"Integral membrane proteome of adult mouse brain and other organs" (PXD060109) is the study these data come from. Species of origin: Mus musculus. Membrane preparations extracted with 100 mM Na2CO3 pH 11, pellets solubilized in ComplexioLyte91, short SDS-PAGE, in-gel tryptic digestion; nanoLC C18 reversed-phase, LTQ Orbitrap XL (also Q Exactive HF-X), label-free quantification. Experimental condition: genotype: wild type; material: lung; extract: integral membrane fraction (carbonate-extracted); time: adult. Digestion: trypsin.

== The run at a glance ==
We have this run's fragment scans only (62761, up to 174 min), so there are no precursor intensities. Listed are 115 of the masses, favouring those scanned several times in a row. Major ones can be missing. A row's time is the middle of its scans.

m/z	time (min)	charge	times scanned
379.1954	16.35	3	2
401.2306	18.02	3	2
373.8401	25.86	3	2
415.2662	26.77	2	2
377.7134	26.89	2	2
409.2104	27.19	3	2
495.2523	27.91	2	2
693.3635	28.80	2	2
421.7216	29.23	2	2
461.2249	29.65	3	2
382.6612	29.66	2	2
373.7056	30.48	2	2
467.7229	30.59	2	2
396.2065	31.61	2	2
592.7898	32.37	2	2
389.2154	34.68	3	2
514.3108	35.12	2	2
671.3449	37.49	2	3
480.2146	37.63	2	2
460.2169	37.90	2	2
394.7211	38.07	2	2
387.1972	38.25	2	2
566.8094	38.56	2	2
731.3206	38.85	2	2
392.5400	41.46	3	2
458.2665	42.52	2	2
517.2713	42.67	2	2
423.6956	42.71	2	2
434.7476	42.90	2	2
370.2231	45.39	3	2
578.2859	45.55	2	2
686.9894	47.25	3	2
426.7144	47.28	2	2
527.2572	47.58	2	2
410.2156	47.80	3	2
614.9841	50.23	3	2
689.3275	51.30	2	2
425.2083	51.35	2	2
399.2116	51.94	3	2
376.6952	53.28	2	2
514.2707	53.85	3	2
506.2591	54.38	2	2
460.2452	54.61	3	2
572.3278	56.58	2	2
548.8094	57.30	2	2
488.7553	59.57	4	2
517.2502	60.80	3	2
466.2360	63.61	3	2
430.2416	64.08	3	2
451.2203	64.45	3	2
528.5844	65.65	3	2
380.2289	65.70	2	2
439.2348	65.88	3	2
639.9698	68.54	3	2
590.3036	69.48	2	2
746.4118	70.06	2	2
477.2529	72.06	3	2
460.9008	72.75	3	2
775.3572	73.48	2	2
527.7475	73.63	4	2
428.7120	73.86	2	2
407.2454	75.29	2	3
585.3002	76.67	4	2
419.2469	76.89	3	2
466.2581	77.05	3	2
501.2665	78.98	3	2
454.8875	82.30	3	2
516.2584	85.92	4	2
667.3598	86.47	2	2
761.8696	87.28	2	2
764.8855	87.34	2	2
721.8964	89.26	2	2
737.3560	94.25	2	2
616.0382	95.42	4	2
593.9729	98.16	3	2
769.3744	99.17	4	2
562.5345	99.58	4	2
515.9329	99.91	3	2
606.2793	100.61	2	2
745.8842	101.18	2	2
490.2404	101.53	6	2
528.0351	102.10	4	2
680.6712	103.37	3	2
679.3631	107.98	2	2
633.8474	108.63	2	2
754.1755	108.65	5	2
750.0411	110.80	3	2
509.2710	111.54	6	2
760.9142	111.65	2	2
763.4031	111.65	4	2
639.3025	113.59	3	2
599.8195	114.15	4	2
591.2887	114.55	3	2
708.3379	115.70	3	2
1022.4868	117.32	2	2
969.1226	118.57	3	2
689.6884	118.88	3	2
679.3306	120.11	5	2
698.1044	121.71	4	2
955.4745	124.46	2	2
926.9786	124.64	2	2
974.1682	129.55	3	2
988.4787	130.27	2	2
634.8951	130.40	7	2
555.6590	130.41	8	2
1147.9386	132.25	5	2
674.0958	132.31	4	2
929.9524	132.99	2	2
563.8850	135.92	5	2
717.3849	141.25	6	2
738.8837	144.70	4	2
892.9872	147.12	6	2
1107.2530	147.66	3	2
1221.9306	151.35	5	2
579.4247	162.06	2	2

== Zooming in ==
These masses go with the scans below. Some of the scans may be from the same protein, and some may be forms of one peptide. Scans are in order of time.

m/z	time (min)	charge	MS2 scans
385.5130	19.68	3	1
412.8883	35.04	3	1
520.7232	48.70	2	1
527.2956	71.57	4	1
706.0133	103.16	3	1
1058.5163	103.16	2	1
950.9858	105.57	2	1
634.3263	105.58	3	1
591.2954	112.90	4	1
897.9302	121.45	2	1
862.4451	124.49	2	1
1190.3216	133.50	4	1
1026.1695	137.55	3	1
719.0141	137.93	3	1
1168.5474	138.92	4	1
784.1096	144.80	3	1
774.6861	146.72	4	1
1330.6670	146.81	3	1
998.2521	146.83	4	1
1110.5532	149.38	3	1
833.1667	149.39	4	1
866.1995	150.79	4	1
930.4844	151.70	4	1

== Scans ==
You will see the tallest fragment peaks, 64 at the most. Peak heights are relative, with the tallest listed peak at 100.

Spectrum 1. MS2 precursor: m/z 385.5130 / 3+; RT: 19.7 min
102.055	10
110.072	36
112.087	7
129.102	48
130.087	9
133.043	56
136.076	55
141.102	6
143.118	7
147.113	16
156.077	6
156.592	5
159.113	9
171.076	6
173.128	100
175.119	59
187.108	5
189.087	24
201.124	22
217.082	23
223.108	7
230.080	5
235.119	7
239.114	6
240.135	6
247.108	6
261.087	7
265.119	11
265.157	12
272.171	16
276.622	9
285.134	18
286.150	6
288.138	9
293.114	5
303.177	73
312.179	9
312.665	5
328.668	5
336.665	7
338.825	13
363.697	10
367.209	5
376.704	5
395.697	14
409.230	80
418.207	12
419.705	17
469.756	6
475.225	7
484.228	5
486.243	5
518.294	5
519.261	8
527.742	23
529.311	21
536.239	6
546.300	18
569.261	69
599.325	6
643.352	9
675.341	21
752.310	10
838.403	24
Assignment: NSYM[Oxidation]NPERK
Posterior probability: 90%
Source protein: Neprilysin (Mme, Q61391)
Peaks accounted for: 102.055 immonium E | 112.087 immonium R-17 | 129.102 y(1)-18 | 130.087 y(1)-17 | 136.076 immonium Y | 147.113 y(1) | 265.157 y(4)^2 | 363.697 y(6)-64^2 | 395.697 y(6)^2 | 529.311 y(4) | 643.352 y(5)
Probably co-isolated: VSEYEKDQR/3 at m/z 385.19, with 175.119 y(1) | 187.108 b(2) | 303.177 y(2) | 418.207 y(3) | 546.300 y(4) | 675.341 y(5) | 838.403 y(6)

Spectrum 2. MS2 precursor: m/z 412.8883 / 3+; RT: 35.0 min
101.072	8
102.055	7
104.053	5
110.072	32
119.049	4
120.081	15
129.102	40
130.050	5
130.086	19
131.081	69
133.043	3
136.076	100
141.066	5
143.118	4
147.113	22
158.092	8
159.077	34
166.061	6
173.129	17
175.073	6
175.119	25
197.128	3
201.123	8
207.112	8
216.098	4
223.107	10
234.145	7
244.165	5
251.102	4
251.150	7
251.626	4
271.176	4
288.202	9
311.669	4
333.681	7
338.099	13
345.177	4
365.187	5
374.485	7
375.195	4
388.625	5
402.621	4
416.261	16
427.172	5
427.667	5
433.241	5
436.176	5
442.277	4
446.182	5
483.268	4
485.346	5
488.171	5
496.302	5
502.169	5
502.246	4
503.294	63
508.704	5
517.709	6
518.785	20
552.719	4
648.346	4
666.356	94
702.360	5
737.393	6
Assignment: IHNAVTVHMSK
Posterior probability: 90%
Source protein: Protein PALS1 (Pals1, Q9JLB2)
Peaks accounted for: 104.053 immonium M | 110.072 immonium H | 129.102 y(1)-18 | 130.086 y(1)-17 | 147.113 y(1) | 234.145 y(2) | 251.150 b(2) | 251.626 y(4)^2 | 375.195 y(10)^3 | 502.246 y(4) | 702.360 y(6)

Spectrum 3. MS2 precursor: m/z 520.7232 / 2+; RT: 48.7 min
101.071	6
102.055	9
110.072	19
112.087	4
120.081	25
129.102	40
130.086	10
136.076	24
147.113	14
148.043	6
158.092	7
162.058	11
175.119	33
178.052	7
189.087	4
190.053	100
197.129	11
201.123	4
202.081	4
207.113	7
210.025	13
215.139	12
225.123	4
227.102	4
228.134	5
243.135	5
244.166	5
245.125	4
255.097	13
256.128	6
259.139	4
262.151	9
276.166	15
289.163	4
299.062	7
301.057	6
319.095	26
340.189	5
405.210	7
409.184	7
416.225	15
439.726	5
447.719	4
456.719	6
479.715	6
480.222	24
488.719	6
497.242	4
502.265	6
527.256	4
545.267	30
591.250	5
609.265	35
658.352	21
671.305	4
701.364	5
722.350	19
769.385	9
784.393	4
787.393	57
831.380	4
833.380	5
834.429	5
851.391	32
Assignment: [Acetyl]-M[Oxidation]ELEAM[Oxidation]SR
Posterior probability: 99%
Source protein: Dolichyl-diphosphooligosaccharide--protein glycosyltransferase subunit TMEM258 (Tmem258, P61166)
Peaks accounted for: 102.055 immonium E | 112.087 immonium R-17 | 158.092 y(1)-17 | 162.058 a(1) | 175.119 y(1) | 190.053 b(1) | 245.125 y(2)-17 | 255.097 b(2)-64 | 262.151 y(2) | 319.095 b(2) | 409.184 y(3) | 416.225 y(4)-64 | 480.222 y(4) | 488.719 precursor-64^2 | 545.267 y(5)-64 | 591.250 y(5)-18 | 609.265 y(5) | 658.352 y(6)-64 | 722.350 y(6) | 787.393 y(7)-64 | 833.380 y(7)-18 | 851.391 y(7)

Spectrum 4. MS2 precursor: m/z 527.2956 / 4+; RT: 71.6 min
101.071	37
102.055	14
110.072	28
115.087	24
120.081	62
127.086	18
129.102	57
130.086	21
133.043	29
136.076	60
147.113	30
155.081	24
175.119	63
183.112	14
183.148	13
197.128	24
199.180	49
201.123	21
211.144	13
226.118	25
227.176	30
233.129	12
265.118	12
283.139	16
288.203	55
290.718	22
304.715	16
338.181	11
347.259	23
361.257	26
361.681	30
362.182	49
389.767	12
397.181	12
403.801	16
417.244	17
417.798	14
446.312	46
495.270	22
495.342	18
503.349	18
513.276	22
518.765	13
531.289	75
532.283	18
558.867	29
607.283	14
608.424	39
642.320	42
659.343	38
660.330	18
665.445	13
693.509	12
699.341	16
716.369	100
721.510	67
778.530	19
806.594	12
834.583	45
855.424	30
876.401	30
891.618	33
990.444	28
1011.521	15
Assignment: KRPIILIGPQNC[Carbamidomethyl]GQNELR
Posterior probability: 99%
Source protein: Protein PALS1 (Pals1, Q9JLB2)
Peaks accounted for: 101.071 immonium Q | 102.055 immonium E | 127.086 internal GP-28 | 133.043 immonium C(cam) | 155.081 internal GP | 175.119 y(1) | 183.148 internal PI-28 | 199.180 internal II-28 | 211.144 internal PI | 226.118 internal PQ | 227.176 internal II | 283.139 internal GPQ | 288.203 y(2) | 304.715 b(5)^2 | 361.257 b(6)^2 | 397.181 internal GPQN | 417.244 y(3) | 417.798 b(7)^2 | 446.312 b(8)^2 | 495.270 y(17)^4 | 495.342 b(4) | 513.276 y(4)-18 | 531.289 y(4) | 558.867 b(10)^2 | 608.424 b(5) | 642.320 y(5)-17 | 659.343 y(5) | 693.509 a(6) | 699.341 y(6)-17 | 716.369 y(6) | 721.510 b(6) | 806.594 a(7) | 834.583 b(7) | 876.401 y(7) | 891.618 b(8) | 990.444 y(8)

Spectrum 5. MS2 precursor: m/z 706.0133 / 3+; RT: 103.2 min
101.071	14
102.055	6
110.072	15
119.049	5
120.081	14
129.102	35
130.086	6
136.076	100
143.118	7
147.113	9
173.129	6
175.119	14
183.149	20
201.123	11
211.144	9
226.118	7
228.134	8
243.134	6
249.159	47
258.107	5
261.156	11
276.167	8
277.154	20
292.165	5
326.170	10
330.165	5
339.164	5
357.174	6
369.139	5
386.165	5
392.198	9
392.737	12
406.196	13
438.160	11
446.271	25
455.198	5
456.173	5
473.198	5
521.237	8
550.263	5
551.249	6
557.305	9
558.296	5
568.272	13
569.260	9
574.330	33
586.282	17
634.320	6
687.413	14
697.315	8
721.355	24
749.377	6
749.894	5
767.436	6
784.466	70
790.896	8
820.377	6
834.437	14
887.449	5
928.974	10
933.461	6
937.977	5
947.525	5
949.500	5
Assignment: QEQSLPIDENQLSLEMNK
Posterior probability: 99%
Source protein: Neprilysin (Mme, Q61391)
Peaks accounted for: 101.071 a(1) | 102.055 immonium E | 129.102 y(1)-18 | 130.086 y(1)-17 | 147.113 y(1) | 258.107 b(2) | 261.156 y(2) | 326.170 internal PID | 330.165 internal SLE | 369.139 b(3)-17 | 386.165 b(3) | 392.198 y(3) | 456.173 b(4)-17 | 473.198 b(4) | 521.237 y(4) | 568.272 b(5)-18 | 569.260 b(5)-17 | 586.282 b(5) | 634.320 y(5) | 697.315 internal PIDENQ | 721.355 y(6) | 834.437 y(7)
Probably co-isolated: YLEVQYKPQVHIQM[Oxidation]TYPLQGLTR/4 at m/z 706.12, with 175.119 y(1) | 276.167 y(2) | 277.154 b(2) | 406.196 b(3) | 446.271 y(4) | 574.330 y(5) | 687.413 y(6) | 784.466 y(7) | 947.525 y(8)

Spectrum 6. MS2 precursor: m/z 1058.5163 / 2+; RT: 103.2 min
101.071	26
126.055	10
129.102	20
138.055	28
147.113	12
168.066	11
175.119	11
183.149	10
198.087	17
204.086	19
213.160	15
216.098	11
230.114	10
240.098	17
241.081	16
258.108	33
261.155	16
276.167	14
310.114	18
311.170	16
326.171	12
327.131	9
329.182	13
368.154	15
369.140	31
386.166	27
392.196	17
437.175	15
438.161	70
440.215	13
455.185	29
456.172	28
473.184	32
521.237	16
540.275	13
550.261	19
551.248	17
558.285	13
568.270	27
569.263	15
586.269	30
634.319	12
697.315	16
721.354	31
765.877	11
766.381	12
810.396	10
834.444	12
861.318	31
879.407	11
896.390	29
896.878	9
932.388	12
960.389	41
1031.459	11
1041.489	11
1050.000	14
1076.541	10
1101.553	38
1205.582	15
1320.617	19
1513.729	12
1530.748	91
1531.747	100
The same neutral mass as scan 5, at another charge and at about the same time. Recurring here: scan 5's b(3), y(1), y(2), y(3), y(4), y(5), y(6) and y(7).
Assignment: QEQSLPIDENQLSLEMNK
Posterior probability: 99%
Source protein: Neprilysin (Mme, Q61391)
Peaks accounted for: 101.071 a(1) | 129.102 y(1)-18 | 147.113 y(1) | 198.087 internal QS-18 | 216.098 internal QS | 230.114 a(2) | 240.098 b(2)-18 | 241.081 b(2)-17 | 258.108 b(2) | 261.155 y(2) | 311.170 internal QSL-18 | 326.171 internal PID | 329.182 internal QSL | 368.154 b(3)-18 | 369.140 b(3)-17 | 386.166 b(3) | 392.196 y(3) | 455.185 b(4)-18 | 456.172 b(4)-17 | 521.237 y(4) | 568.270 b(5)-18 | 634.319 y(5) | 697.315 internal PIDENQ | 721.354 y(6) | 765.877 y(13)^2 | 766.381 y(13)^2 13C | 834.444 y(7) | 1050.000 precursor-17^2 | 1076.541 y(9) | 1205.582 y(10) | 1320.617 y(11) | 1513.729 y(13)-17 | 1530.748 y(13) | 1531.747 y(13) 13C

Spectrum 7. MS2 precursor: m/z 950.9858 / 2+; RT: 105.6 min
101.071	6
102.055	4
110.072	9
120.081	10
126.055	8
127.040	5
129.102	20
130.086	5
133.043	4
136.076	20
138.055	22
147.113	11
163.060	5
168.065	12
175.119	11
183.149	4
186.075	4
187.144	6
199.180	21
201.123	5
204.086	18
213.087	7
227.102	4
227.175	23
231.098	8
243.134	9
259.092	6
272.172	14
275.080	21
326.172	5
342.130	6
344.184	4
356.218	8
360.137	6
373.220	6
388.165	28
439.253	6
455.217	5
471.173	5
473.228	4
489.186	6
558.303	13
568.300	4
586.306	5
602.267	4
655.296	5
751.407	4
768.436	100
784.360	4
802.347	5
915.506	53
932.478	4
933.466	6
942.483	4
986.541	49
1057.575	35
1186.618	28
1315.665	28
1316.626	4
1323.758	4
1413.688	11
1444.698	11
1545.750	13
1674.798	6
Assignment: LLETEEEAAFPLGGATPR
Posterior probability: 99%
Source protein: Amine oxidase [copper-containing] 3 (Aoc3, O70423)
Peaks accounted for: 102.055 immonium E | 120.081 immonium F | 175.119 y(1) | 199.180 a(2) | 213.087 internal ET-18 | 227.175 b(2) | 231.098 internal ET | 243.134 internal LE | 259.092 internal EE | 272.172 y(2) | 326.172 internal LET-18 | 342.130 internal ETE-18 | 344.184 internal LET | 356.218 b(3) | 360.137 internal ETE | 373.220 y(3) | 439.253 b(4)-18 | 489.186 internal ETEE | 558.303 y(6) | 568.300 b(5)-18 | 586.306 b(5) | 751.407 y(8)-17 | 768.436 y(8) | 915.506 y(9) | 942.483 precursor-17^2 | 986.541 y(10) | 1057.575 y(11) | 1186.618 y(12) | 1315.665 y(13) | 1444.698 y(14) | 1545.750 y(15) | 1674.798 y(16)

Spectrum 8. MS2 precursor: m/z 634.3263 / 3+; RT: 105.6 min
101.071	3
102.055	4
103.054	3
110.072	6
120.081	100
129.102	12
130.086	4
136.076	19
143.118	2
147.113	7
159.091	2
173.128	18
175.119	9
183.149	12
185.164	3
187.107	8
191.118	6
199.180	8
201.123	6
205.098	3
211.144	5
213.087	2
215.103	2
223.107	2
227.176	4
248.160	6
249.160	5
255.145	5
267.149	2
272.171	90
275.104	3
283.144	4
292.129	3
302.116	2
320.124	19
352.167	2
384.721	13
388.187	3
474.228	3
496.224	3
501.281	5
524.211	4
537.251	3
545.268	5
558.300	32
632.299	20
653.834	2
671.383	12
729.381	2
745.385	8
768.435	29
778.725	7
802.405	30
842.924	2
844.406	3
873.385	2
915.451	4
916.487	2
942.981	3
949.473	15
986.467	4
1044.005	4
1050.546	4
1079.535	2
Same neutral mass as scan 7, at another charge and at about the same time. Recurring here: scan 7's b(2), y(1), y(2), y(6) and y(8).
Assignment: LLETEEEAAFPLGGATPR
Posterior probability: 99%
Source protein: Amine oxidase [copper-containing] 3 (Aoc3, O70423)
Peaks accounted for: 102.055 immonium E | 120.081 immonium F | 175.119 y(1) | 183.149 internal PL-28 | 199.180 a(2) | 211.144 internal PL | 227.176 b(2) | 255.145 y(2)-17 | 272.171 y(2) | 384.721 y(8)^2 | 501.281 y(5) | 558.300 y(6) | 671.383 y(7) | 768.435 y(8) | 986.467 b(9)
Probably co-isolated: DGFFGLSASDPR/2 at m/z 634.80, with 320.124 b(3) | 474.228 y(4) | 524.211 b(5) | 545.268 y(5) | 632.299 y(6) | 745.385 y(7) | 802.405 y(8) | 949.473 y(9)

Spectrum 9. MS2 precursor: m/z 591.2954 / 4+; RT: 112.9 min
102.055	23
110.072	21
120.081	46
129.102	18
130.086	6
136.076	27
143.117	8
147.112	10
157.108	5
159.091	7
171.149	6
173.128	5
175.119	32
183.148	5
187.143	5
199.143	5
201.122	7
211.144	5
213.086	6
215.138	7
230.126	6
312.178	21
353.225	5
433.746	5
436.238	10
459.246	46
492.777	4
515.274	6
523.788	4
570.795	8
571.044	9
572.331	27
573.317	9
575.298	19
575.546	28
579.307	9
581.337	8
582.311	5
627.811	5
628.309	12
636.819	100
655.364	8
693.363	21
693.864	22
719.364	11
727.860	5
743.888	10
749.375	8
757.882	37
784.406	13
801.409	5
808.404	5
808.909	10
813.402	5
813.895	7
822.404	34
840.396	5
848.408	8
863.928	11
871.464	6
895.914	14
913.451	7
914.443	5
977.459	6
Assignment: RPVLDREYQDIEEM[Oxidation]IFHR
Posterior probability: 99%
Source protein: Amine oxidase [copper-containing] 3 (Aoc3, O70423)
Peaks accounted for: 102.055 immonium E | 110.072 immonium H | 120.081 immonium F | 136.076 immonium Y | 157.108 y(1)-18 | 175.119 y(1) | 230.126 y(3)^2 | 312.178 y(2) | 353.225 b(3) | 433.746 b(7)^2 | 459.246 y(3) | 515.274 b(8)^2 | 570.795 b(9)-17^2 | 572.331 y(4) | 575.298 precursor-64^4 | 575.546 precursor-64^4 13C | 579.307 b(9)^2 | 581.337 b(5) | 627.811 b(10)-18^2 | 628.309 b(10)-17^2 | 636.819 b(10)^2 | 655.364 y(5)-64 | 693.363 b(11)^2 | 693.864 b(11)^2 13C | 719.364 y(5) | 749.375 b(12)-17^2 | 757.882 b(12)^2 | 784.406 y(6)-64 | 813.402 b(13)-18^2 | 813.895 b(13)-17^2 | 822.404 b(13)^2 | 848.408 y(6) | 895.914 b(14)^2 | 913.451 y(7)-64 | 977.459 y(7)

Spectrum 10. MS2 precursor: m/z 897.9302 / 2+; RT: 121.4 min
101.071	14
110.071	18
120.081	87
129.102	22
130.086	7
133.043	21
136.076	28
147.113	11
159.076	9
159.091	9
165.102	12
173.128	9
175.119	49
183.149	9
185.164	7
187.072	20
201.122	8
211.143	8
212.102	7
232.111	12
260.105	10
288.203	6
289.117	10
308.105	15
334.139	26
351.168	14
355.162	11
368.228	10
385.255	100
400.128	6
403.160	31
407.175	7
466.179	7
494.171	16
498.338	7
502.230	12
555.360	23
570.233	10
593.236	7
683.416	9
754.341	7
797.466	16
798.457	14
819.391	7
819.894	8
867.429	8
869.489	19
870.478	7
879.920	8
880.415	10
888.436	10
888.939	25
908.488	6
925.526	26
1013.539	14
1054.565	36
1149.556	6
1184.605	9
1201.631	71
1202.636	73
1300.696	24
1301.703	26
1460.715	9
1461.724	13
Assignment: DAFC[Carbamidomethyl]VFEQNQGLPLR picked at isotope +1
Posterior probability: 90%
Source protein: Amine oxidase [copper-containing] 3 (Aoc3, O70423)
Peaks accounted for: 101.071 immonium Q | 120.081 immonium F | 133.043 immonium C(cam) | 159.076 a(2) | 175.119 y(1) | 183.149 internal LP-28 | 187.072 b(2) | 211.143 internal LP | 232.111 internal C[Carbamidomethyl]V-28 | 260.105 internal C[Carbamidomethyl]V | 288.203 y(2) | 308.105 internal FC[Carbamidomethyl] | 334.139 b(3) | 368.228 y(3)-17 | 385.255 y(3) | 407.175 internal FC[Carbamidomethyl]V | 494.171 b(4) | 498.338 y(4) | 555.360 y(5) | 593.236 b(5) | 683.416 y(6) | 797.466 y(7) | 888.436 precursor-18^2 | 888.939 precursor-18^2 13C | 908.488 y(8)-17 | 925.526 y(8) | 1054.565 y(9) | 1184.605 y(10)-17 | 1201.631 y(10) | 1202.636 y(10) 13C | 1300.696 y(11) | 1301.703 y(11) 13C | 1460.715 y(12) | 1461.724 y(12) 13C

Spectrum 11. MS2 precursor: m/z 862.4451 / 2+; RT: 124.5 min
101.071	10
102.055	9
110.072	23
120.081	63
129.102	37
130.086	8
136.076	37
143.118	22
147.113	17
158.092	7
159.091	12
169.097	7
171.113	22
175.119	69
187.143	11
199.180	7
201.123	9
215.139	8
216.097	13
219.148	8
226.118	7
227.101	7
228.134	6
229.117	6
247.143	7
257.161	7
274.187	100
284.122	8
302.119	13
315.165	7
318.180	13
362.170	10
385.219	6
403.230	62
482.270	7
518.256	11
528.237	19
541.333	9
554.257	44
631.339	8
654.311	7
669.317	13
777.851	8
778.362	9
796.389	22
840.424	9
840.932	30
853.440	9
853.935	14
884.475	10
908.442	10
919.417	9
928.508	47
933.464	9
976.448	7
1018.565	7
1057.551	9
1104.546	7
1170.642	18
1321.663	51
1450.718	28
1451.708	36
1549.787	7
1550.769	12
Assignment: no peptide assigned

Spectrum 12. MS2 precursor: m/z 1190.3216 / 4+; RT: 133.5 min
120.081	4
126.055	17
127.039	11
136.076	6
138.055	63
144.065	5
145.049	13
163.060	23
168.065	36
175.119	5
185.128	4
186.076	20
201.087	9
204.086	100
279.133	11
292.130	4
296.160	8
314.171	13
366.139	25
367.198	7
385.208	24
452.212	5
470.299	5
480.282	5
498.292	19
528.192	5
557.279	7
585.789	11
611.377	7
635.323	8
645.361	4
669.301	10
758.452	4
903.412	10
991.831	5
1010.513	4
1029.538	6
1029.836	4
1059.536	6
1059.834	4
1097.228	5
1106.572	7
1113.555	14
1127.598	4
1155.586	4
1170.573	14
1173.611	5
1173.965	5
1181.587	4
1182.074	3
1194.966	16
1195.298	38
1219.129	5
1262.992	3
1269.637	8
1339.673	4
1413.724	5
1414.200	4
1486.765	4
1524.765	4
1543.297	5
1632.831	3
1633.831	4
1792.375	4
Assignment: unassigned

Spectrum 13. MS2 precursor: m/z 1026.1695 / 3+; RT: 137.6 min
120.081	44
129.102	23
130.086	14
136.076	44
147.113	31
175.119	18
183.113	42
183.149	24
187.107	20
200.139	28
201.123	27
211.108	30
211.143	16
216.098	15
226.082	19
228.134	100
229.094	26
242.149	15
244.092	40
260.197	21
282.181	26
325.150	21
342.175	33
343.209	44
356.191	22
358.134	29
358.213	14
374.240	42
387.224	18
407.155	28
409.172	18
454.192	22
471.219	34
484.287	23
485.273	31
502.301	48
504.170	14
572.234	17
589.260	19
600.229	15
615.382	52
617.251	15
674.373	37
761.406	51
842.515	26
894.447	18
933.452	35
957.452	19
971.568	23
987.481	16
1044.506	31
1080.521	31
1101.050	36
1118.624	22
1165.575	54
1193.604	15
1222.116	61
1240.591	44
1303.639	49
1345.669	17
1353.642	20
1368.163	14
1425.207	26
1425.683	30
Assignment: LNNEYLELNYREDEYFENIIQNLK
Posterior probability: 99%
Source protein: Neprilysin (Mme, Q61391)
Peaks accounted for: 120.081 immonium F | 129.102 y(1)-18 | 130.086 y(1)-17 | 136.076 immonium Y | 147.113 y(1) | 200.139 a(2) | 211.108 b(2)-17 | 216.098 internal NE-28 | 226.082 internal NE-18 | 228.134 b(2) | 229.094 internal NN | 242.149 internal IQ | 244.092 internal NE | 260.197 y(2) | 325.150 b(3)-17 | 342.175 b(3) | 356.191 internal IQN | 358.134 internal NNE | 374.240 y(3) | 407.155 internal NEY | 454.192 b(4)-17 | 471.219 b(4) | 484.287 y(4)-18 | 485.273 y(4)-17 | 502.301 y(4) | 615.382 y(5) | 617.251 b(5)-17 | 842.515 y(7) | 971.568 y(8) | 987.481 y(15)^2 | 1044.506 y(16)^2 | 1101.050 y(17)^2 | 1118.624 y(9) | 1165.575 y(18)^2 | 1222.116 y(19)^2 | 1303.639 y(20)^2 | 1368.163 y(21)^2 | 1425.207 y(22)^2

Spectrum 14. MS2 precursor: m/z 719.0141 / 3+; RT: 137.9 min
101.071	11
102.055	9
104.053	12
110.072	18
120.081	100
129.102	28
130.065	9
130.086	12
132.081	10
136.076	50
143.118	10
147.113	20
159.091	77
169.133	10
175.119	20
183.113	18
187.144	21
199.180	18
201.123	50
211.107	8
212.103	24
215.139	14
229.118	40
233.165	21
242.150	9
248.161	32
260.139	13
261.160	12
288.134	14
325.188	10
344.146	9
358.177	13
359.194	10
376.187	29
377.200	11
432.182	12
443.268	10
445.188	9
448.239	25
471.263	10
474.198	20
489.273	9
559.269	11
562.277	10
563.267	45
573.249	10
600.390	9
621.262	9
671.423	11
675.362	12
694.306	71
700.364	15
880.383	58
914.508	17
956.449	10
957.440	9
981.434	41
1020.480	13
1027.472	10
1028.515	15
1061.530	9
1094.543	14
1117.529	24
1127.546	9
Assignment: EVFIQTLDDLTWMDAETK
Posterior probability: 99%
Source protein: Neprilysin (Mme, Q61391)
Peaks accounted for: 101.071 immonium Q | 102.055 a(1) | 104.053 immonium M | 120.081 immonium F | 129.102 y(1)-18 | 130.086 y(1)-17 | 147.113 y(1) | 159.091 immonium W | 187.144 internal TL-28 | 201.123 a(2) | 211.107 b(2)-18 | 215.139 internal TL | 229.118 b(2) | 233.165 internal FI-28 | 242.150 internal IQ | 248.161 y(2) | 260.139 internal TW-28 | 261.160 internal FI | 288.134 internal TW | 344.146 internal LDD | 358.177 b(3)-18 | 359.194 y(3)-18 | 376.187 b(3) | 377.200 y(3) | 432.182 y(7)-17^2 | 448.239 y(4) | 471.263 b(4)-18 | 489.273 b(4) | 563.267 y(5) | 694.306 y(6) | 700.364 b(6)-18 | 880.383 y(7) | 981.434 y(8)

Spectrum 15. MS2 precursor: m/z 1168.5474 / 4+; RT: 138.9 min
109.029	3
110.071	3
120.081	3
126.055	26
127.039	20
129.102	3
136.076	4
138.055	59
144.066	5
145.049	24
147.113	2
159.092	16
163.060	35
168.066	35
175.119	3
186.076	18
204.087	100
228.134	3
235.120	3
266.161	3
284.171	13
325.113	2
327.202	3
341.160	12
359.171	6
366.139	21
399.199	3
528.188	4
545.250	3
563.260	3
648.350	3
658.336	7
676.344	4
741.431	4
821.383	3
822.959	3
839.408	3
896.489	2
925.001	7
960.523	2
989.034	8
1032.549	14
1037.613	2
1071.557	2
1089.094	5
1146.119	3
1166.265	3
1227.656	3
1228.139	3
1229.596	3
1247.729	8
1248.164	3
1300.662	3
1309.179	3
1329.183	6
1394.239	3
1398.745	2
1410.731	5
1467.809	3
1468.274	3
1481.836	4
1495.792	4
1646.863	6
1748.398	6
Assignment: ATWFGLYYN[Glycan:HexNAc2Hex6]LSGAGFYPHPIGLELLIDHK
Posterior probability: 90%
Source protein: Amine oxidase [copper-containing] 3 (Aoc3, O70423)
Peaks accounted for: 110.071 immonium H | 120.081 immonium F | 129.102 y(1)-18 | 136.076 immonium Y | 138.055 HexNAc fragment | 144.066 HexNAc fragment | 147.113 y(1) | 159.092 immonium W | 168.066 HexNAc-2H2O | 186.076 HexNAc-H2O | 204.087 HexNAc | 228.134 internal NL | 235.120 internal PH | 266.161 y(2)-18 | 284.171 y(2) | 341.160 b(3)-18 | 359.171 b(3) | 366.139 HexHexNAc | 399.199 y(3) | 528.188 Hex2HexNAc | 545.250 b(5)-18 | 563.260 b(5) | 648.350 a(6) | 658.336 b(6)-18 | 676.344 b(6) | 741.431 y(13)^2 | 822.959 y(14)^2 | 839.408 b(7) | 896.489 y(15)^2 | 925.001 y(16)^2 | 960.523 y(17)^2 | 989.034 y(18)^2 | 1032.549 y(19)^2 | 1037.613 y(9) | 1089.094 y(20)^2 | 1146.119 y(21)^2 | 1227.656 y(22)^2 | 1229.596 b(10) | 1247.729 y(11) | 1300.662 y(23)-17^2 | 1309.179 y(23)^2 | 1394.239 y(25)^2 | 1481.836 y(13) | 1646.863 Y0^2 | 1748.398 Y1^2

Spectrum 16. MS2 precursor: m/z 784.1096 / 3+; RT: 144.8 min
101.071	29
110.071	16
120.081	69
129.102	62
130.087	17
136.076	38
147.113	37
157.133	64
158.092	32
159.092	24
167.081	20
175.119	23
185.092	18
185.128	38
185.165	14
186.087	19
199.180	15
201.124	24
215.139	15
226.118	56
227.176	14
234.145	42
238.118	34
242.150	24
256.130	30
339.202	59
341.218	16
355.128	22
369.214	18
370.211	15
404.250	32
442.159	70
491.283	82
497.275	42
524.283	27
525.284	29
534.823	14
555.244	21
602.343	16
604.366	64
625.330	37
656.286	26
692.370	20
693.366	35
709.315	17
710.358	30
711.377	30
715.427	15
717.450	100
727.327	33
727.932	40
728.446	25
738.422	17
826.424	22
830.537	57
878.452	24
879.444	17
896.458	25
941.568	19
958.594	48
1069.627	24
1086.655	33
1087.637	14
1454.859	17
Assignment: NAPQLWSVPSALQQILISGLSK
Posterior probability: 99%
Source protein: Paired immunoglobulin-like receptor B (Pirb, P97484)
Peaks accounted for: 101.071 immonium Q | 129.102 y(1)-18 | 130.087 y(1)-17 | 147.113 y(1) | 157.133 internal AL-28 | 158.092 a(2) | 159.092 immonium W | 167.081 internal PS-18 | 185.092 internal PS | 185.128 internal AL | 186.087 b(2) | 199.180 internal IL-28 | 201.124 internal IS | 226.118 internal PQ | 227.176 internal IL | 234.145 y(2) | 238.118 internal PSA-18 | 242.150 internal QL | 256.130 internal PSA | 339.202 internal PQL | 369.214 internal PSAL | 370.211 internal LQQ | 404.250 y(4) | 491.283 y(5) | 497.275 internal PSALQ | 524.283 b(5) | 525.284 internal PQLW | 534.823 y(10)-18^2 | 604.366 y(6) | 625.330 internal PSALQQ | 710.358 b(6) | 711.377 internal PQLWSV | 717.450 y(7) | 727.932 y(14)^2 | 830.537 y(8) | 878.452 b(8)-18 | 879.444 b(8)-17 | 896.458 b(8) | 941.568 y(9)-17 | 958.594 y(9) | 1069.627 y(10)-17 | 1086.655 y(10) | 1454.859 y(14)

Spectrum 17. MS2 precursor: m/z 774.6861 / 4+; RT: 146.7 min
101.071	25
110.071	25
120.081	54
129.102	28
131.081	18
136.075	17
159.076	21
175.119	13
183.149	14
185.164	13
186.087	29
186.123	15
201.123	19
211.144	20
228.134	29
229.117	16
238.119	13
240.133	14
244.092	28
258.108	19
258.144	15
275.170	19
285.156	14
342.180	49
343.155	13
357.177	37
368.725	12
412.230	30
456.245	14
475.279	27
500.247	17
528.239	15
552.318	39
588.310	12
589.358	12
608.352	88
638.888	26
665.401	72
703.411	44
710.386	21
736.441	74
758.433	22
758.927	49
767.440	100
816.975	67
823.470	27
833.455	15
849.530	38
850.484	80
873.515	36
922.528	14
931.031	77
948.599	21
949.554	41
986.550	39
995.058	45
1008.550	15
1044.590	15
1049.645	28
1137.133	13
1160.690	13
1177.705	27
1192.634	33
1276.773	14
Assignment: ASPPFPLIANVQDLVQEVQTVLKPVHQK
Posterior probability: 99%
Source protein: Protein PALS1 (Pals1, Q9JLB2)
Peaks accounted for: 101.071 immonium Q | 110.071 immonium H | 120.081 immonium F | 129.102 y(1)-18 | 131.081 a(2) | 159.076 b(2) | 183.149 internal PL-28 | 186.087 internal AN | 201.123 internal TV | 211.144 internal PL | 228.134 a(3) | 229.117 internal DL | 238.119 b(3)-18 | 244.092 internal QD | 258.108 internal QE | 258.144 y(2)-17 | 275.170 y(2) | 285.156 internal ANV | 342.180 internal PPF | 357.177 internal QDL | 368.725 y(6)^2 | 412.230 y(3) | 456.245 internal VQDL | 500.247 b(5) | 552.318 internal PPFPL | 589.358 y(10)^2 | 608.352 y(5) | 638.888 y(11)^2 | 665.401 internal PPFPLI | 703.411 y(12)^2 | 710.386 b(7) | 736.441 y(6) | 758.927 y(13)-17^2 | 767.440 y(13)^2 | 816.975 y(14)^2 | 823.470 b(8) | 849.530 y(7) | 873.515 y(15)^2 | 931.031 y(16)^2 | 948.599 y(8) | 986.550 y(17)-17^2 | 995.058 y(17)^2 | 1008.550 b(10) | 1044.590 y(18)^2 | 1049.645 y(9) | 1137.133 y(20)^2 | 1177.705 y(10) | 1276.773 y(11)

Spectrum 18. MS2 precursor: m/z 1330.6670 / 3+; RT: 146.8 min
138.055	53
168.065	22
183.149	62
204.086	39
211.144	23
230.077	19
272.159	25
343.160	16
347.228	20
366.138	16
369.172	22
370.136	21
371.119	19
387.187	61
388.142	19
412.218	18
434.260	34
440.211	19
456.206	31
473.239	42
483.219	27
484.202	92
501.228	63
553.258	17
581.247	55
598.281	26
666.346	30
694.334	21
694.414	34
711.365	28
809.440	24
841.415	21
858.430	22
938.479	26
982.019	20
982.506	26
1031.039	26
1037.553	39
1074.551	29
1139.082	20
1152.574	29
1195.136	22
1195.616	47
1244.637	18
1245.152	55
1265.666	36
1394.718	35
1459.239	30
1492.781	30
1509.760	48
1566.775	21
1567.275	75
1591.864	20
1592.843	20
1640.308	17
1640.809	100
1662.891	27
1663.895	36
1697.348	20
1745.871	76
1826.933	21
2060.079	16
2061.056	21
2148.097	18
Assignment: TGIDNPIFDTEEGIVLESPHYAVNILDVEDLFSSLK
Posterior probability: 99%
Source protein: Protein PALS1 (Pals1, Q9JLB2)
Peaks accounted for: 183.149 internal PI-28 | 211.144 internal PI | 230.077 internal DN | 272.159 b(3) | 343.160 internal IDN | 347.228 y(3) | 369.172 b(4)-18 | 387.187 b(4) | 434.260 y(4) | 440.211 internal IDNP | 473.239 internal PIFD | 483.219 b(5)-18 | 484.202 b(5)-17 | 501.228 b(5) | 581.247 b(6)-17 | 598.281 b(6) | 694.334 b(7)-17 | 694.414 y(6) | 711.365 b(7) | 809.440 y(7) | 841.415 b(8)-17 | 858.430 b(8) | 938.479 y(8) | 982.019 y(17)^2 | 1037.553 y(9) | 1152.574 y(10) | 1195.136 y(21)^2 | 1244.637 y(22)^2 | 1265.666 y(11) | 1492.781 y(13) | 1566.775 y(28)^2 | 1567.275 y(28)^2 13C | 1591.864 y(14) | 1640.308 y(29)^2 | 1662.891 y(15) | 1663.895 y(15) 13C | 2060.079 y(18)

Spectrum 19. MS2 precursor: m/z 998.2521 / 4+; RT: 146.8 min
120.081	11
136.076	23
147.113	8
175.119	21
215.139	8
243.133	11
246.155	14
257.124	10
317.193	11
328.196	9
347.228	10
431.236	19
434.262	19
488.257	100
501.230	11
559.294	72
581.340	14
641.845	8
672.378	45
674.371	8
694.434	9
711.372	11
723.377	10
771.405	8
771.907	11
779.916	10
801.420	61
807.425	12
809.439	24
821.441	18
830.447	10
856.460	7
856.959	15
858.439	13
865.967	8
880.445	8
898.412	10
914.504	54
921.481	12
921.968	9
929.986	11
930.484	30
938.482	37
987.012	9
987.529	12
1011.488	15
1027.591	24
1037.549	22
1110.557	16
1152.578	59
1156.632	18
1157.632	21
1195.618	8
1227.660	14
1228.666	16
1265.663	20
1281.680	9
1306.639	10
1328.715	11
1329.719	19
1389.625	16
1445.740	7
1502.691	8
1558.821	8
Same neutral mass as scan 18, in a different charge state and at about the same time. Recurring here: scan 18's b(8), y(3), y(4), y(7), y(8), y(9), y(10) and y(11).
Assignment: TGIDNPIFDTEEGIVLESPHYAVNILDVEDLFSSLK
Posterior probability: 90%
Source protein: Protein PALS1 (Pals1, Q9JLB2)
Peaks accounted for: 120.081 immonium F | 136.076 immonium Y | 147.113 y(1) | 347.228 y(3) | 434.262 y(4) | 501.230 b(5) | 711.372 b(7) | 809.439 y(7) | 858.439 b(8) | 938.482 y(8) | 1037.549 y(9) | 1152.578 y(10) | 1265.663 y(11) | 1306.639 b(24)^2 | 1329.719 y(24)^2 | 1389.625 b(13) | 1502.691 b(14)

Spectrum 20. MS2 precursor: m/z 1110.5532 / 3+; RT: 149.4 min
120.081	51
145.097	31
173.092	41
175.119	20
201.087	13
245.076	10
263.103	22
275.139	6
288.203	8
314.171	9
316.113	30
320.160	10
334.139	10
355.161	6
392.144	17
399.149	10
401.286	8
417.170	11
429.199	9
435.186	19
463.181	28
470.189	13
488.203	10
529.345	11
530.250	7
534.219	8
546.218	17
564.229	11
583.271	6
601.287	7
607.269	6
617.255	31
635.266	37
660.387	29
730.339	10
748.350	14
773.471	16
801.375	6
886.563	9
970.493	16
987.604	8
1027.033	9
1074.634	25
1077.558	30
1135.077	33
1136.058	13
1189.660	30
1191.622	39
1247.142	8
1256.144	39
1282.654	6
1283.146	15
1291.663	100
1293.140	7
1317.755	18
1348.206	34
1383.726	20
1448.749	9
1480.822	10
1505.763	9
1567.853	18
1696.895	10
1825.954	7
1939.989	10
Assignment: TAFDEAIAELDTLNEESYKDSTLIMQLLR
Posterior probability: 99%
Source protein: 14-3-3 protein beta/alpha (Ywhab, Q9CQV8)
Peaks accounted for: 120.081 immonium F | 145.097 a(2) | 173.092 b(2) | 175.119 y(1) | 201.087 internal EA | 245.076 internal DE | 263.103 internal FD | 288.203 y(2) | 314.171 internal EAI | 316.113 internal DEA | 320.160 b(3) | 334.139 internal AFD | 392.144 internal FDE | 401.286 y(3) | 429.199 internal DEAI | 435.186 b(4) | 463.181 internal AFDE | 529.345 y(4) | 546.218 b(5)-18 | 564.229 b(5) | 607.269 a(6) | 617.255 b(6)-18 | 635.266 b(6) | 660.387 y(5) | 730.339 b(7)-18 | 748.350 b(7) | 773.471 y(6) | 801.375 b(8)-18 | 886.563 y(7) | 970.493 y(16)^2 | 987.604 y(8) | 1027.033 y(17)^2 | 1074.634 y(9) | 1077.558 y(18)^2 | 1135.077 y(19)^2 | 1189.660 y(10) | 1191.622 y(20)^2 | 1247.142 y(21)-18^2 | 1256.144 y(21)^2 | 1282.654 y(22)-18^2 | 1283.146 y(22)-17^2 | 1291.663 y(22)^2 | 1317.755 y(11) | 1348.206 y(23)^2 | 1383.726 y(24)^2 | 1480.822 y(12) | 1505.763 y(26)^2 | 1567.853 y(13) | 1696.895 y(14) | 1825.954 y(15) | 1939.989 y(16)

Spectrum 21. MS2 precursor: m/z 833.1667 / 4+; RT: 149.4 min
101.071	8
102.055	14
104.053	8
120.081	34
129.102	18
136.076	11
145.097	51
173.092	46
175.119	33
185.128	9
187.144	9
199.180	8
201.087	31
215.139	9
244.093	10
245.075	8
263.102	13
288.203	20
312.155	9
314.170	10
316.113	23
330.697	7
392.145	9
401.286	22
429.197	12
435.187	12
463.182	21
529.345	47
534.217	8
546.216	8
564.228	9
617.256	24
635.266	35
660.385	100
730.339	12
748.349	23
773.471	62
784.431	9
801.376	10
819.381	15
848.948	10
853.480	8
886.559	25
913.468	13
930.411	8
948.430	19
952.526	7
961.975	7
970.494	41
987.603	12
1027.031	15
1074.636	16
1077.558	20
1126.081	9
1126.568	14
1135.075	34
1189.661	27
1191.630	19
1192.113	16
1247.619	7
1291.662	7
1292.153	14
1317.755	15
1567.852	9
The same neutral mass as scan 20, at another charge and at about the same time. Recurring here: scan 20's y(10), y(11), y(13), y(16)^2, y(17)^2, y(18)^2, y(19)^2 and y(22)^2.
Assignment: TAFDEAIAELDTLNEESYKDSTLIMQLLR
Posterior probability: 99%
Source protein: 14-3-3 protein beta/alpha (Ywhab, Q9CQV8)
Peaks accounted for: 101.071 immonium Q | 102.055 immonium E | 104.053 immonium M | 120.081 immonium F | 136.076 immonium Y | 145.097 a(2) | 173.092 b(2) | 175.119 y(1) | 185.128 internal AI | 187.144 internal TL-28 | 201.087 internal EA | 215.139 internal TL | 244.093 internal NE | 245.075 internal DE | 263.102 internal FD | 288.203 y(2) | 314.170 internal EAI | 316.113 internal DEA | 330.697 y(5)^2 | 392.145 internal FDE | 401.286 y(3) | 429.197 internal DEAI | 435.187 b(4) | 463.182 internal AFDE | 529.345 y(4) | 546.216 b(5)-18 | 564.228 b(5) | 617.256 b(6)-18 | 635.266 b(6) | 660.385 y(5) | 730.339 b(7)-18 | 748.349 b(7) | 773.471 y(6) | 784.431 y(13)^2 | 801.376 b(8)-18 | 819.381 b(8) | 848.948 y(14)^2 | 886.559 y(7) | 913.468 y(15)^2 | 930.411 b(9)-18 | 948.430 b(9) | 961.975 y(16)-17^2 | 970.494 y(16)^2 | 987.603 y(8) | 1027.031 y(17)^2 | 1074.636 y(9) | 1077.558 y(18)^2 | 1126.568 y(19)-17^2 | 1135.075 y(19)^2 | 1189.661 y(10) | 1247.619 y(21)-17^2 | 1291.662 y(22)^2 | 1292.153 y(22)^2 13C | 1317.755 y(11) | 1567.852 y(13)

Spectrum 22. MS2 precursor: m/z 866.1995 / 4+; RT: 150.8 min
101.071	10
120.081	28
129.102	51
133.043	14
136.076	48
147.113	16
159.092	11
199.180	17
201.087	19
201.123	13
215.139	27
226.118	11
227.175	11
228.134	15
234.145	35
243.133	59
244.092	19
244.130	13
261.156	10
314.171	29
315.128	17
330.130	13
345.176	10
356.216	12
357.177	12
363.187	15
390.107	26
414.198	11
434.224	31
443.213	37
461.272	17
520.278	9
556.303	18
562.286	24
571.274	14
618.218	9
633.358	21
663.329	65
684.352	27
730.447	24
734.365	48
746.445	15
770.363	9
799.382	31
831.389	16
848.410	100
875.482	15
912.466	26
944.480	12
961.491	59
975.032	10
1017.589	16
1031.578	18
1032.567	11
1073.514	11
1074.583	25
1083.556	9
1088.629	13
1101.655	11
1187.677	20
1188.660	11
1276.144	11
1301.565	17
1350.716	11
Assignment: IEAELQDIC[Carbamidomethyl]NDVLELLDKYLILNATQAESK
Posterior probability: 99%
Source protein: 14-3-3 protein beta/alpha (Ywhab, Q9CQV8)
Peaks accounted for: 101.071 immonium Q | 129.102 y(1)-18 | 133.043 immonium C(cam) | 136.076 immonium Y | 147.113 y(1) | 199.180 internal LL-28 | 201.087 internal EA | 215.139 a(2) | 227.175 internal LL | 228.134 internal LN | 234.145 y(2) | 243.133 b(2) | 244.092 internal QD | 244.130 internal DK | 314.171 b(3) | 330.130 internal EAE | 345.176 y(3)-18 | 356.216 internal LEL | 357.177 internal LQD | 363.187 y(3) | 390.107 internal C[Carbamidomethyl]ND | 434.224 y(4) | 443.213 b(4) | 520.278 internal LDKY | 562.286 y(5) | 663.329 y(6) | 684.352 b(6) | 734.365 y(7) | 799.382 b(7) | 831.389 y(8)-17 | 848.410 y(8) | 912.466 b(8) | 961.491 y(9) | 975.032 y(17)^2 | 1031.578 y(18)^2 | 1074.583 y(10) | 1301.565 b(11) | 1350.716 y(12)

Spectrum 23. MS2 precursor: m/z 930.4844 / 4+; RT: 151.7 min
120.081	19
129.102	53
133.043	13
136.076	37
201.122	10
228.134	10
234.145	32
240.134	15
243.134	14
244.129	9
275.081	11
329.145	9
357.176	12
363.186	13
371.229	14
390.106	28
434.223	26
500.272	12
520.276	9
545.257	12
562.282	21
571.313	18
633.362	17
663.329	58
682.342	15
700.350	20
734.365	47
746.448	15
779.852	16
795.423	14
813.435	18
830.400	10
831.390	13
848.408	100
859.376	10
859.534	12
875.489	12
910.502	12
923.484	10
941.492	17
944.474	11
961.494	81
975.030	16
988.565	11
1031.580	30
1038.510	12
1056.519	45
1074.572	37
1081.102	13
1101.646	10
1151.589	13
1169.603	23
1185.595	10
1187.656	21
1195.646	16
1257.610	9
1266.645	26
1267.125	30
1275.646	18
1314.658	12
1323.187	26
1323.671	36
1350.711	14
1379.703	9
Compared with scan 22, the neutral mass is about 257.14 Da heavier. The peaks in common include that scan's y(6), y(7), y(8), y(9), y(10), y(12), y(17)^2 and y(18)^2. Moved by the same mass: scan 22's b(2) to 500.272 (b(4) here), b(3) to 571.313 (b(5) here), b(4) to 700.350 (b(6) here), b(6) to 941.492 (b(8) here), b(7) to 1056.519 (b(9) here).
Assignment: EKIEAELQDIC[Carbamidomethyl]NDVLELLDKYLILNATQAESK
Posterior probability: 99%
Source protein: 14-3-3 protein beta/alpha (Ywhab, Q9CQV8)
Peaks accounted for: 129.102 y(1)-18 | 133.043 immonium C(cam) | 136.076 immonium Y | 228.134 internal LN | 234.145 y(2) | 240.134 b(2)-18 | 243.134 internal IE | 244.129 internal DK | 275.081 internal C[Carbamidomethyl]N | 329.145 internal NDV | 357.176 internal LQD | 363.186 y(3) | 371.229 b(3) | 390.106 internal C[Carbamidomethyl]ND | 434.223 y(4) | 500.272 b(4) | 520.276 internal LDKY | 545.257 y(5)-17 | 562.282 y(5) | 571.313 b(5) | 663.329 y(6) | 682.342 b(6)-18 | 700.350 b(6) | 734.365 y(7) | 779.852 b(13)^2 | 795.423 b(7)-18 | 813.435 b(7) | 830.400 y(8)-18 | 831.390 y(8)-17 | 848.408 y(8) | 910.502 y(16)^2 | 923.484 b(8)-18 | 941.492 b(8) | 944.474 y(9)-17 | 961.494 y(9) | 975.030 y(17)^2 | 1031.580 y(18)^2 | 1038.510 b(9)-18 | 1056.519 b(9) | 1074.572 y(10) | 1081.102 y(19)^2 | 1151.589 b(10)-18 | 1169.603 b(10) | 1187.656 y(11) | 1195.646 y(21)^2 | 1257.610 b(21)-18^2 | 1266.645 b(21)^2 | 1267.125 y(22)-17^2 | 1275.646 y(22)^2 | 1314.658 b(22)-17^2 | 1323.187 b(22)^2 | 1323.671 y(23)-17^2 | 1350.711 y(12) | 1379.703 b(23)^2

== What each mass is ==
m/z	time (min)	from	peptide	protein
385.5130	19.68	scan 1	NSYM[Oxidation]NPERK	Mme
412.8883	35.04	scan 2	IHNAVTVHMSK	Pals1
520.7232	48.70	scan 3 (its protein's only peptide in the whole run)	[Acetyl]-M[Oxidation]ELEAM[Oxidation]SR	Tmem258 (rests on one peptide)
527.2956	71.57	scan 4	KRPIILIGPQNC[Carbamidomethyl]GQNELR	Pals1
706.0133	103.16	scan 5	QEQSLPIDENQLSLEMNK	Mme
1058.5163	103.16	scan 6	QEQSLPIDENQLSLEMNK	Mme
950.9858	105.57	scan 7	LLETEEEAAFPLGGATPR	Aoc3
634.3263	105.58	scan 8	LLETEEEAAFPLGGATPR	Aoc3
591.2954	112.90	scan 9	RPVLDREYQDIEEM[Oxidation]IFHR	Aoc3
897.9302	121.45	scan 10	DAFC[Carbamidomethyl]VFEQNQGLPLR picked at isotope +1	Aoc3
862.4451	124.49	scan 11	not assigned	-
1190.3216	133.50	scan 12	not assigned	-
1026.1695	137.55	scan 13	LNNEYLELNYREDEYFENIIQNLK	Mme
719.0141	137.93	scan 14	EVFIQTLDDLTWMDAETK	Mme
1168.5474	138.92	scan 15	ATWFGLYYN[Glycan:HexNAc2Hex6]LSGAGFYPHPIGLELLIDHK	Aoc3
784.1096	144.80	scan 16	NAPQLWSVPSALQQILISGLSK	Pirb
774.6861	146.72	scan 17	ASPPFPLIANVQDLVQEVQTVLKPVHQK	Pals1
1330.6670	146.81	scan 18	TGIDNPIFDTEEGIVLESPHYAVNILDVEDLFSSLK	Pals1
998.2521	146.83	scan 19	TGIDNPIFDTEEGIVLESPHYAVNILDVEDLFSSLK	Pals1
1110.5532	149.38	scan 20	TAFDEAIAELDTLNEESYKDSTLIMQLLR	Ywhab
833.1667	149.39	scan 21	TAFDEAIAELDTLNEESYKDSTLIMQLLR	Ywhab
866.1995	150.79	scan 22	IEAELQDIC[Carbamidomethyl]NDVLELLDKYLILNATQAESK	Ywhab
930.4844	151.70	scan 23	EKIEAELQDIC[Carbamidomethyl]NDVLELLDKYLILNATQAESK	Ywhab

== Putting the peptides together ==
- Scans 1, 5, 6, 13 and 14: 4 peptides of Neprilysin (Mme, Q61391). These scans cover residues 258-275, 449-466, 493-516 and 738-746 of its 750 residues.
- Scans 2, 4, 17, 18 and 19: 4 peptides of Protein PALS1 (Pals1, Q9JLB2). These scans cover residues 97-132, 165-203 and 479-496 of its 675 residues.
- Scans 7, 8, 9, 10 and 15: 4 peptides of Amine oxidase [copper-containing] 3 (Aoc3, O70423). These scans cover residues 169-186, 224-252, 427-441 and 568-585 of its 765 residues.
- Scans 20, 21, 22 and 23: 3 peptides of 14-3-3 protein beta/alpha (Ywhab, Q9CQV8). These scans cover residues 86-117 and 196-224 of its 246 residues.